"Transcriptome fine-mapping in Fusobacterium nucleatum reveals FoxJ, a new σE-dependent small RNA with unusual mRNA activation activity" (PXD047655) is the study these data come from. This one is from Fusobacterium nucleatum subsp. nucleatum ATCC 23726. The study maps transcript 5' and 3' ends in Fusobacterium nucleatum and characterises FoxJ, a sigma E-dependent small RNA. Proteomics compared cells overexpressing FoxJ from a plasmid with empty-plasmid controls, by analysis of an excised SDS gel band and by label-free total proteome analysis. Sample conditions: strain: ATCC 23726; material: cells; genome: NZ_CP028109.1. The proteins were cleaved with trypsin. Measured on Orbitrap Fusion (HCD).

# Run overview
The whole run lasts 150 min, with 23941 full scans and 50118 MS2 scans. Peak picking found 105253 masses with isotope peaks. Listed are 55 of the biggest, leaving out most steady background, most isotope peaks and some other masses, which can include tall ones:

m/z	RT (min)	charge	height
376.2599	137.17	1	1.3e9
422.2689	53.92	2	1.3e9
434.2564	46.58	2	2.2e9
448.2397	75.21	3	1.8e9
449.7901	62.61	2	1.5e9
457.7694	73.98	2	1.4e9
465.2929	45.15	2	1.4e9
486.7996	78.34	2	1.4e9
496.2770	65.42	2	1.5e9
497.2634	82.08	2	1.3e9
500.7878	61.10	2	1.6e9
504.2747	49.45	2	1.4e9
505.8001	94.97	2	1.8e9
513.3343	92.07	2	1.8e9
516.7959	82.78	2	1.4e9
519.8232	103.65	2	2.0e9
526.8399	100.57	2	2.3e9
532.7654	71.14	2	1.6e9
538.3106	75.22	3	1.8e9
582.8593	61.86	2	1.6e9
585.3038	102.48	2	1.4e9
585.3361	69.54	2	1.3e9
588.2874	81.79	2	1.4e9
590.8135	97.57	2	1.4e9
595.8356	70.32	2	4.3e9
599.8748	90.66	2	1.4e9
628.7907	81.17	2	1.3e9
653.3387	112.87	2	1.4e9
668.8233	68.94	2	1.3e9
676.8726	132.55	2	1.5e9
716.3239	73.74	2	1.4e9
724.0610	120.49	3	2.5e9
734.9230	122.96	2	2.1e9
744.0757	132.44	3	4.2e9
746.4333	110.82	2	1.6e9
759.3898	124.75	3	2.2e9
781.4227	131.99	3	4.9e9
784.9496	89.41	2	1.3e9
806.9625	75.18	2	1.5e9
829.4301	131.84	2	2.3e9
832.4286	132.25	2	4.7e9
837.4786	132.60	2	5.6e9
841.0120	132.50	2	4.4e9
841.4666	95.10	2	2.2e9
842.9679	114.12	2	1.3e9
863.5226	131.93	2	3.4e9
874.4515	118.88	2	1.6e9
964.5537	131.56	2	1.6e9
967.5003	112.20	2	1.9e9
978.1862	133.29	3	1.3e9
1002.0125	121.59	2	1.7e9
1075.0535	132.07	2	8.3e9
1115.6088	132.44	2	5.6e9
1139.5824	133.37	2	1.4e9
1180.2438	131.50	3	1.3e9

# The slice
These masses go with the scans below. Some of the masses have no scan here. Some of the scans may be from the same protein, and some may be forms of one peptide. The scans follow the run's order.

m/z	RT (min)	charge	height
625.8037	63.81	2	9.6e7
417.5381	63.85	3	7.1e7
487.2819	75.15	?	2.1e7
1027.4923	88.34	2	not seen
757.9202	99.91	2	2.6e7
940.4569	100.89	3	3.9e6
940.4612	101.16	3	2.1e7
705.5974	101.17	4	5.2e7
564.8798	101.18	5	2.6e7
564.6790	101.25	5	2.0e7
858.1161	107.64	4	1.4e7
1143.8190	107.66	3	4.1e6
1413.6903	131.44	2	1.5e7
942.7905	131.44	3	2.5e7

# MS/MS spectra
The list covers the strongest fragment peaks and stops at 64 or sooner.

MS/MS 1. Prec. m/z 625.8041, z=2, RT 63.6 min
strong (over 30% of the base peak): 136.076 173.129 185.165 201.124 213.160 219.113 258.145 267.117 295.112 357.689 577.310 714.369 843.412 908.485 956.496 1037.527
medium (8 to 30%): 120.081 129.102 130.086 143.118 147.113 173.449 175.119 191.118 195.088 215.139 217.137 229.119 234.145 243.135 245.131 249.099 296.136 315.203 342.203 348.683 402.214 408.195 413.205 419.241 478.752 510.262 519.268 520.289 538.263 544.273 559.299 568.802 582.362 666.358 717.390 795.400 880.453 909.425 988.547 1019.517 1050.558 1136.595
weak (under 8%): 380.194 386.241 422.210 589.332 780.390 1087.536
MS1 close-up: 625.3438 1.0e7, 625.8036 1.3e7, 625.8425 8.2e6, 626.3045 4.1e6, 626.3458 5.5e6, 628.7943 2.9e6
Peak annotations: 120.081 (F immonium) | 136.076 (Y immonium) | 175.119 (y1+) | 195.088 (HG internal) | 215.139 (LE-CO internal) | 217.137 (ML-CO internal) | 243.135 (LE internal) | 245.131 (ML internal) | 267.117 (a2+) | 295.112 (b2+) | 296.136 (HGT internal) | 348.683 (y6-H2O++) | 357.689 (y6++) | 380.194 (LEH internal) | 402.214 (y3-NH3+) | 408.195 (b3+) | 413.205 (y7-H2O++) | 419.241 (y3+) | 422.210 (y7++) | 478.752 (y8++) | 520.289 (y4+) | 544.273 (y9++) | 559.299 (y5-H2O+) | 577.310 (y5+) | 714.369 (y6+) | 843.412 (y7+) | 956.496 (y8+) | 1087.536 (y9+)
Suggested sequence: YMLEHGTPFR
Match confidence: firm, 99%
Protein: Phenylalanine--tRNA ligase alpha subunit (pheS, Q8RHB4)
Likely also present: IVEIEREFSK/2 at m/z 625.34, with 147.113 (y1+) | 213.160 (b2+) | 234.145 (y2+) | 342.203 (b3+) | 666.358 (y5+) | 795.400 (y6+) | 908.485 (y7+) | 1037.527 (y8+) | 1136.595 (y9+)

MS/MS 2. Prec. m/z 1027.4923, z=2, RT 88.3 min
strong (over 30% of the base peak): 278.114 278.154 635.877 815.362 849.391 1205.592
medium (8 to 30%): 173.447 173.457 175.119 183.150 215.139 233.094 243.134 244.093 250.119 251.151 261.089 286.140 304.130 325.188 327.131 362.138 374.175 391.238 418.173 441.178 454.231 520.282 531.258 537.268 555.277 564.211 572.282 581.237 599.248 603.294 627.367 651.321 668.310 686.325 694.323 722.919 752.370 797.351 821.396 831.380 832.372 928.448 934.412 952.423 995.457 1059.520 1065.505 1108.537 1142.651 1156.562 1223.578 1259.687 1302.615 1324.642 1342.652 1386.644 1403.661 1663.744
Peak annotations: 215.139 (TI internal) | 243.134 (EL internal) | 244.093 (NE internal) | 250.119 (a2+) | 251.151 (IH internal) | 261.089 (b2-NH3+) | 278.114 (b2+) | 278.154 (y2+) | 325.188 (PIN internal) | 362.138 (ETM internal) | 374.175 (MEL internal) | 391.238 (y3+) | 441.178 (b3+) | 454.231 (PINE internal) | 520.282 (y4+) | 555.277 (PINET internal) | 581.237 (b5-H2O+) | 599.248 (b5+) | 651.321 (y5+) | 694.323 (b6-H2O+) | 752.370 (y6+) | 821.396 (a7+) | 831.380 (b7-H2O+) | 832.372 (b14++) | 849.391 (b7+) | 995.457 (y8+) | 1059.520 (b9+) | 1108.537 (y9+) | 1205.592 (y10+) | 1302.615 (b11+) | 1324.642 (y11-H2O+) | 1342.652 (y11+) | 1386.644 (b12-NH3+) | 1403.661 (b12+) | 1663.744 (b14+)
Suggested sequence: YNYGTIHPINETMELMK
Match confidence: firm, 99%
Protein: Phenylalanine--tRNA ligase alpha subunit (pheS, Q8RHB4)

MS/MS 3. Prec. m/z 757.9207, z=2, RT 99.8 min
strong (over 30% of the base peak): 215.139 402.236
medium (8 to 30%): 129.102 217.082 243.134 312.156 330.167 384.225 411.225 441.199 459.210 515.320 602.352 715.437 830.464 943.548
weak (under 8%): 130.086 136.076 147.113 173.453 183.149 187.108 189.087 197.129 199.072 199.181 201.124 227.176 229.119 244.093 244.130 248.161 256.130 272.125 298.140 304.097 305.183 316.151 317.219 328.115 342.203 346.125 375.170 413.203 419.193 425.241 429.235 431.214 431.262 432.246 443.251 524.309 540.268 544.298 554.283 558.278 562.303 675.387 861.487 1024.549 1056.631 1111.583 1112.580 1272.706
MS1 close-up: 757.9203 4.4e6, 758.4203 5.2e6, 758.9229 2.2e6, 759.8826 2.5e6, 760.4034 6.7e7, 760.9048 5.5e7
Peak annotations: 129.102 (y1-H2O+) | 130.086 (y1-NH3+) | 147.113 (y1+) | 189.087 (ES-CO internal) | 199.072 (ES-H2O internal) | 199.181 (II-CO internal) | 201.124 (IS internal) | 215.139 (a2+) | 217.082 (ES internal) | 227.176 (II internal) | 229.119 (ID internal) | 243.134 (b2+) | 248.161 (y2+) | 256.130 (PGT internal) | 298.140 (DIS-H2O internal) | 305.183 (y3+) | 312.156 (b3-H2O+) | 316.151 (DIS internal) | 328.115 (ESE-H2O internal) | 330.167 (b3+) | 342.203 (IID internal) | 346.125 (ESE internal) | 384.225 (y4-H2O+) | 402.236 (y4+) | 429.235 (IDIS internal) | 431.214 (a4+) | 441.199 (b4-H2O+) | 443.251 (SEII internal) | 459.210 (b4+) | 515.320 (y5+) | 554.283 (b5-H2O+) | 602.352 (y6+) | 715.437 (y7+) | 830.464 (y8+) | 943.548 (y9+) | 1056.631 (y10+) | 1272.706 (y12+)
Suggested sequence: LESEIIDISLPGTK
Match confidence: firm, 99%
Protein: Phenylalanine--tRNA ligase alpha subunit (pheS, Q8RHB4)

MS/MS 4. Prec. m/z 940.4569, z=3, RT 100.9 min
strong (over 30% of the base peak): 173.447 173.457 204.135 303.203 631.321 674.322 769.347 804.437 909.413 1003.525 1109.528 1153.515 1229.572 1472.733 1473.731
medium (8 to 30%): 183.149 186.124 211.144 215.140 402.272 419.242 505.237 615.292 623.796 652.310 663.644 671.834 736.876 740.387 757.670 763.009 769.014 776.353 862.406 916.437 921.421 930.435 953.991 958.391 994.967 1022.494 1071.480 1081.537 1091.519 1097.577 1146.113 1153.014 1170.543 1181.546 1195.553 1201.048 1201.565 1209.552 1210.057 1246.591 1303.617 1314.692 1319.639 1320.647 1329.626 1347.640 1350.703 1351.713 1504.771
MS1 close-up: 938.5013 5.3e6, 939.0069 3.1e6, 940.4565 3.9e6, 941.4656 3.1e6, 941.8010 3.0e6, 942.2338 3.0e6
Peak annotations: 186.124 (y2-H2O+) | 204.135 (y2+) | 303.203 (y3+) | 402.272 (y4+) | 419.242 (b3+) | 615.292 (b10-NH3++) | 623.796 (b10++) | 631.321 (b5+) | 674.322 (b11++) | 736.876 (y13++) | 909.413 (b7+) | 921.421 (b15-H2O++) | 930.435 (b15++) | 1022.494 (b8+) | 1081.537 (a9+) | 1091.519 (b9-H2O+) | 1097.577 (y10+) | 1109.528 (b9+) | 1153.014 (b19++) | 1153.515 (b19++ isotope) | 1209.552 (b20++) | 1210.057 (b20++ isotope) | 1229.572 (b10-NH3+) | 1246.591 (b10+) | 1319.639 (a11+) | 1320.647 (a11+ isotope) | 1329.626 (b11-H2O+) | 1347.640 (b11+) | 1472.733 (y13+) | 1473.731 (y13+ isotope)
Suggested sequence: VYRPDYDISHTPMFHQMEGLVVGK
Match confidence: firm, 99%
Protein: Phenylalanine--tRNA ligase alpha subunit (pheS, Q8RHB4)

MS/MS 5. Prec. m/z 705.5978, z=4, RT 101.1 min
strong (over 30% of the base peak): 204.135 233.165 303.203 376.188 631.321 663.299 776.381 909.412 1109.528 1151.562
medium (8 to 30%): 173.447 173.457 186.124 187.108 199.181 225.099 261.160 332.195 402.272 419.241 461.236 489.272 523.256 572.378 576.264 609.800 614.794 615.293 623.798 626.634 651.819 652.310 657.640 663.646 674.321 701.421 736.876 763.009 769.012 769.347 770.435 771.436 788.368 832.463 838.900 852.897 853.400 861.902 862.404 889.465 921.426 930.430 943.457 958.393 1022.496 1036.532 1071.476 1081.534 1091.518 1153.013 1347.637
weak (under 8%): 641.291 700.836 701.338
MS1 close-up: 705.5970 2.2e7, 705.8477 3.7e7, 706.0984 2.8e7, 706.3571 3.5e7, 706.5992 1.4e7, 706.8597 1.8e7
Same neutral mass as scan 4, in a different charge state and at about the same time. Recurring here: that scan's b11+, b11++, b15++, b19++, y2+, y3+, y4+ and y13++.
Peak annotations: 186.124 (y2-H2O+) | 187.108 (y2-NH3+) | 204.135 (y2+) | 225.099 (SH internal) | 303.203 (y3+) | 402.272 (y4+) | 419.241 (b3+) | 572.378 (y6+) | 614.794 (b10-H2O++) | 615.293 (b10-H2O++ isotope) | 623.798 (b10++) | 631.321 (b5+) | 641.291 (PMFHQ internal) | 674.321 (b11++) | 701.338 (parent-NH3++++) | 701.421 (y7+) | 736.876 (y13++) | 769.012 (b19+++) | 769.347 (b19+++ isotope) | 776.381 (b6-H2O+) | 788.368 (b13++) | 832.463 (y8+) | 852.897 (b14-H2O++) | 853.400 (b14-H2O++ isotope) | 861.902 (b14++) | 862.404 (b14++ isotope) | 909.412 (b7+) | 921.426 (b15-H2O++) | 930.430 (b15++) | 1022.496 (b8+) | 1081.534 (a9+) | 1091.518 (b9-H2O+) | 1109.528 (b9+) | 1153.013 (b19++) | 1347.637 (b11+)
Suggested sequence: VYRPDYDISHTPMFHQMEGLVVGK
Match confidence: firm, 99%
Protein: Phenylalanine--tRNA ligase alpha subunit (pheS, Q8RHB4)

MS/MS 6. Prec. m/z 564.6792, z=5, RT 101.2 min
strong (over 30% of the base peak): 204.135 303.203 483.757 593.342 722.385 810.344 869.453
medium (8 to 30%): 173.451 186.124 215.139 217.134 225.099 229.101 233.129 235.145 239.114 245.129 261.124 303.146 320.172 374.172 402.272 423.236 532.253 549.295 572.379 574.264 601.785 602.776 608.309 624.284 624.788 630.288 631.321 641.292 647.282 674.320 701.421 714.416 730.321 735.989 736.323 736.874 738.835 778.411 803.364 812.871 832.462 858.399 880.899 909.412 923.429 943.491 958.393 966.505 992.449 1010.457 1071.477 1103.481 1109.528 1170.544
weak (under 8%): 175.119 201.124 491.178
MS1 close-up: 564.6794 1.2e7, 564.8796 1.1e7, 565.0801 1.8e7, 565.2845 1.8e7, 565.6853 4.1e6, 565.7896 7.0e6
Same neutral mass as scan 5, at another charge and at about the same time. The peaks in common include that scan's b11++, y2+, y3+, y4+, y6+, y7+, y8+ and y13++.
Peak annotations: 186.124 (y2-H2O+) | 204.135 (y2+) | 235.145 (a2+) | 245.129 (b2-H2O+) | 303.203 (y3+) | 402.272 (y4+) | 491.178 (PDYD internal) | 532.253 (YRPD internal) | 549.295 (y10++) | 572.379 (y6+) | 631.321 (b5+) | 641.292 (PMFHQ internal) | 674.320 (b11++) | 701.421 (y7+) | 736.874 (y13++) | 832.462 (y8+) | 909.412 (b7+) | 943.491 (y9-NH3+) | 1109.528 (b9+)
Suggested sequence: VYRPDYDISHTPMFHQMEGLVVGK
Match confidence: good, 90%
Protein: Phenylalanine--tRNA ligase alpha subunit (pheS, Q8RHB4)

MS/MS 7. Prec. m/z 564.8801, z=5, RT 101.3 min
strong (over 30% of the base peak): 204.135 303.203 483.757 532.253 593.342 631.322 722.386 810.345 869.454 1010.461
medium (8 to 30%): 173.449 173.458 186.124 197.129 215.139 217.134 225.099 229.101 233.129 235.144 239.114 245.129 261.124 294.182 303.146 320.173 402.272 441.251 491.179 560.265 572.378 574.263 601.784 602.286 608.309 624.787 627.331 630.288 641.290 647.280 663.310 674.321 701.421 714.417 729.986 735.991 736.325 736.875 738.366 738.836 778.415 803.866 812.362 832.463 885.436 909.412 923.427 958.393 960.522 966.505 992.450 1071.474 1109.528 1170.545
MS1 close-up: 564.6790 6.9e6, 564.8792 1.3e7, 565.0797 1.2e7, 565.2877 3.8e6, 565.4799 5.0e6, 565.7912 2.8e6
Peak annotations: 186.124 (y2-H2O+) | 204.135 (y2+) | 235.144 (a2+) | 245.129 (b2-H2O+) | 303.203 (y3+) | 402.272 (y4+) | 491.179 (PDYD internal) | 532.253 (YRPD internal) | 572.378 (y6+) | 631.322 (b5+) | 641.290 (PMFHQ internal) | 663.310 (b16+++) | 674.321 (b11++) | 701.421 (y7+) | 736.875 (y13++) | 832.463 (y8+) | 909.412 (b7+) | 960.522 (y9+) | 1109.528 (b9+)
Suggested sequence: VYRPDYDISHTPMFHQMEGLVVGK picked at isotope +1
Match confidence: good, 90%
Protein: Phenylalanine--tRNA ligase alpha subunit (pheS, Q8RHB4)

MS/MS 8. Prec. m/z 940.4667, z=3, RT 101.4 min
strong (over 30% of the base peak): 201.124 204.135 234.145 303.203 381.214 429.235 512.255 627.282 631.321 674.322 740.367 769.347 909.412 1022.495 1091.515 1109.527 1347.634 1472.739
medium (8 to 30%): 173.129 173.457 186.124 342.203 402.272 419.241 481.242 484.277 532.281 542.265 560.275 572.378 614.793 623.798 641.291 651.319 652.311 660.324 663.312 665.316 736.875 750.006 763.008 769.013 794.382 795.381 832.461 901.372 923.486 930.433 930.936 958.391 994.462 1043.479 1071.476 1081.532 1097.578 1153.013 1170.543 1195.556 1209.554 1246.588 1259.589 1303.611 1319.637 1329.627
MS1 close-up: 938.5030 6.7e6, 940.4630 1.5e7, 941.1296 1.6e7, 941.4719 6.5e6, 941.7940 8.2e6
Same neutral mass as scan 5, in a different charge state and at about the same time. The peaks in common include that scan's b15++, b19++, y2+, y3+, y4+, y6+, y8+ and y13++.
Peak annotations: 173.129 (IS-CO internal) | 186.124 (y2-H2O+) | 201.124 (IS internal) | 204.135 (y2+) | 303.203 (y3+) | 402.272 (y4+) | 419.241 (b3+) | 572.378 (y6+) | 614.793 (b10-H2O++) | 623.798 (b10++) | 631.321 (b5+) | 641.291 (PMFHQ internal) | 665.316 (b11-H2O++) | 674.322 (b11++) | 736.875 (y13++) | 794.382 (b6+) | 832.461 (y8+) | 909.412 (b7+) | 930.433 (b15++) | 930.936 (b15++ isotope) | 994.462 (b16++) | 1022.495 (b8+) | 1081.532 (a9+) | 1091.515 (b9-H2O+) | 1097.578 (y10+) | 1109.527 (b9+) | 1153.013 (b19++) | 1209.554 (b20++) | 1246.588 (b10+) | 1319.637 (a11+) | 1329.627 (b11-H2O+) | 1347.634 (b11+) | 1472.739 (y13+)
Suggested sequence: VYRPDYDISHTPMFHQMEGLVVGK
Match confidence: good, 90%
Protein: Phenylalanine--tRNA ligase alpha subunit (pheS, Q8RHB4)

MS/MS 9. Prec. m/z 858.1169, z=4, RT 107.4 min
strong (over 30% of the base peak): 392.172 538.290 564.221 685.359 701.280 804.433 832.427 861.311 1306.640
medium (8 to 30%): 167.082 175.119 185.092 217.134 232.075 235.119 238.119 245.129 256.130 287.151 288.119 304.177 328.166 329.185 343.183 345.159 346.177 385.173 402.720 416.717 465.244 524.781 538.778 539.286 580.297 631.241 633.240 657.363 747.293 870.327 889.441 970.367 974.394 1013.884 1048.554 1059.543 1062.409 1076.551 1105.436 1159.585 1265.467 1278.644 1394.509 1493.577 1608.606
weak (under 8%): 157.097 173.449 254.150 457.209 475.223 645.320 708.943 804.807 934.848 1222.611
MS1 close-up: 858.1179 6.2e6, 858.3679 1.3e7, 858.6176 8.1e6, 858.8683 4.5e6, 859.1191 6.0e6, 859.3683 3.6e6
Peak annotations: 157.097 (PS-CO internal) | 167.082 (PS-H2O internal) | 175.119 (y1+) | 185.092 (PS internal) | 217.134 (FP-CO internal) | 235.119 (PH internal) | 238.119 (PSA-H2O internal) | 245.129 (FP internal) | 256.130 (PSA internal) | 287.151 (b2-NH3+) | 288.119 (SAE internal) | 304.177 (b2+) | 328.166 (PFT-H2O internal) | 343.183 (b5++) | 346.177 (PFT internal) | 385.173 (EPSA internal) | 392.172 (y3+) | 416.717 (b6++) | 465.244 (b7++) | 475.223 (PFTE internal) | 538.290 (b4+) | 538.778 (b8++) | 564.221 (y5+) | 580.297 (b9-H2O++) | 631.241 (PSAEMD internal) | 633.240 (y10++) | 657.363 (a5+) | 685.359 (b5+) | 701.280 (y6+) | 747.293 (y12++) | 804.433 (a6+) | 804.807 (y13++) | 832.427 (b6+) | 861.311 (y7+) | 870.327 (y14++) | 934.848 (y15++) | 970.367 (y16++) | 974.394 (y8+) | 1013.884 (y17++) | 1048.554 (a8+) | 1062.409 (y18++) | 1076.551 (b8+) | 1105.436 (y9+) | 1159.585 (b9-H2O+) | 1265.467 (y10+) | 1278.644 (a10+) | 1306.640 (b10+) | 1394.509 (y11+) | 1493.577 (y12+) | 1608.606 (y13+)
Suggested sequence: FRPHFFPFTEPSAEMDVEC(+57.02)MIC(+57.02)HGDGC(+57.02)R
Match confidence: firm, 99%
Protein: Phenylalanine--tRNA ligase alpha subunit (pheS, Q8RHB4)
Likely also present: AC(+57.02)LFYGLGADGTVGANK/2 at m/z 857.42, with 232.075 (b2+) | 345.159 (b3+) | 889.441 (y10+) | 1059.543 (y12+) | 1222.611 (y13+)

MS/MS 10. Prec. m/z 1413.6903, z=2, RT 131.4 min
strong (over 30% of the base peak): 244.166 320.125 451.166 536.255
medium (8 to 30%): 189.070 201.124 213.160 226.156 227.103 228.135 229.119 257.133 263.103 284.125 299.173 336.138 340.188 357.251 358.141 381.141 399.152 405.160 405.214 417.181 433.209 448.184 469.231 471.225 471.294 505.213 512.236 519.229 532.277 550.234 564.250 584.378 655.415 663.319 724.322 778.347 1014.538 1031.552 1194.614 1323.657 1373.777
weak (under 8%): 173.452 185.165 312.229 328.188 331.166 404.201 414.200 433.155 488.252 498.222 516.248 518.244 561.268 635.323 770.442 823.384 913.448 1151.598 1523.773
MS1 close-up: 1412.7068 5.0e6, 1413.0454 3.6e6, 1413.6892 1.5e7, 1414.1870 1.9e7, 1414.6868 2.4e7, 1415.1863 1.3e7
Peak annotations: 189.070 (b2+) | 226.156 (y2-H2O+) | 244.166 (y2+) | 284.125 (GPE internal) | 299.173 (ALN internal) | 320.125 (GFD internal) | 328.188 (DIV internal) | 336.138 (b3+) | 340.188 (PEI internal) | 357.251 (y3+) | 399.152 (DGPE internal) | 414.200 (DALN internal) | 433.155 (b4-H2O+) | 433.209 (GFDI internal) | 448.184 (NFDA internal) | 451.166 (b4+) | 469.231 (PEIE internal) | 471.294 (y4+) | 536.255 (a5+) | 564.250 (b5+) | 584.378 (y5+) | 635.323 (a6+) | 655.415 (y6+) | 663.319 (b6+) | 770.442 (y7+) | 778.347 (b7+) | 1031.552 (y9+) | 1194.614 (y10+) | 1323.657 (y11+) | 1523.773 (y13+)
Suggested sequence: MGFDIVDGPEIETVEYNFDALNIPK
Match confidence: good, 90%
Protein: Phenylalanine--tRNA ligase alpha subunit (pheS, Q8RHB4)

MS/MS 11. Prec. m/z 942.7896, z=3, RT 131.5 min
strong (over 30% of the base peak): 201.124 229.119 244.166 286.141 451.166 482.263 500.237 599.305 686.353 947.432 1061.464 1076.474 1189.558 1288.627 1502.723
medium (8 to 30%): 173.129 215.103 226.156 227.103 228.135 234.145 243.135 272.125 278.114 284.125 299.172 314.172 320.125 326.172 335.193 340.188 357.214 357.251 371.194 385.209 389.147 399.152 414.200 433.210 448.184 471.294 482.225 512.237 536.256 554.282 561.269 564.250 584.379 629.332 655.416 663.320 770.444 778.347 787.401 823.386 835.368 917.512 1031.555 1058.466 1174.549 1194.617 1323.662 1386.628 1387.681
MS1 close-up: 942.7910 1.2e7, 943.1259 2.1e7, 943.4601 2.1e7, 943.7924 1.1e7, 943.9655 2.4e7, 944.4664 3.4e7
Same neutral mass as scan 10, in a different charge state and at about the same time. Shared peaks include that scan's y3+, y4+, y5+, y6+, y7+, y9+, y10+ and y11+.
Peak annotations: 226.156 (y2-H2O+) | 244.166 (y2+) | 272.125 (VDG internal) | 284.125 (GPE internal) | 299.172 (ALN internal) | 320.125 (GFD internal) | 340.188 (PEI internal) | 357.251 (y3+) | 385.209 (IVDG internal) | 399.152 (DGPE internal) | 414.200 (DALN internal) | 433.210 (GFDI internal) | 448.184 (NFDA internal) | 451.166 (b4+) | 471.294 (y4+) | 536.256 (a5+) | 564.250 (b5+) | 584.379 (y5+) | 655.416 (y6+) | 663.320 (b6+) | 770.444 (y7+) | 778.347 (b7+) | 835.368 (b8+) | 917.512 (y8+) | 1031.555 (y9+) | 1061.464 (b10+) | 1174.549 (b11+) | 1194.617 (y10+) | 1323.662 (y11+) | 1386.628 (b13-H2O+)
Suggested sequence: MGFDIVDGPEIETVEYNFDALNIPK
Match confidence: firm, 99%
Protein: Phenylalanine--tRNA ligase alpha subunit (pheS, Q8RHB4)

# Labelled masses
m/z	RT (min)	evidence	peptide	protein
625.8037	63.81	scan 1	YMLEHGTPFR	pheS
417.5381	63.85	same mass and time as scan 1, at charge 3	YMLEHGTPFR	pheS
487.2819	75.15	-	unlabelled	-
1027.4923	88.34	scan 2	YNYGTIHPINETMELMK	pheS
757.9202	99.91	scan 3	LESEIIDISLPGTK	pheS
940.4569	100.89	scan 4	VYRPDYDISHTPMFHQMEGLVVGK	pheS
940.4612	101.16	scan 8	VYRPDYDISHTPMFHQMEGLVVGK	pheS
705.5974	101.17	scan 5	VYRPDYDISHTPMFHQMEGLVVGK	pheS
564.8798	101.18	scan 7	VYRPDYDISHTPMFHQMEGLVVGK picked at isotope +1	pheS
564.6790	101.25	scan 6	VYRPDYDISHTPMFHQMEGLVVGK	pheS
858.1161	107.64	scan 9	FRPHFFPFTEPSAEMDVEC(+57.02)MIC(+57.02)HGDGC(+57.02)R	pheS
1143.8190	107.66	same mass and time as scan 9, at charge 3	FRPHFFPFTEPSAEMDVEC(+57.02)MIC(+57.02)HGDGC(+57.02)R	pheS
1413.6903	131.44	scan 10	MGFDIVDGPEIETVEYNFDALNIPK	pheS
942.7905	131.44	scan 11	MGFDIVDGPEIETVEYNFDALNIPK	pheS

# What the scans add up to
- Scans 1, 2, 3, 4, 5, 6, 7, 8, 9, 10 and 11: 6 peptides of Phenylalanine--tRNA ligase alpha subunit (pheS, Q8RHB4). These scans cover residues 88-118, 124-148, 178-187, 194-217 and 243-270 of its 338 residues.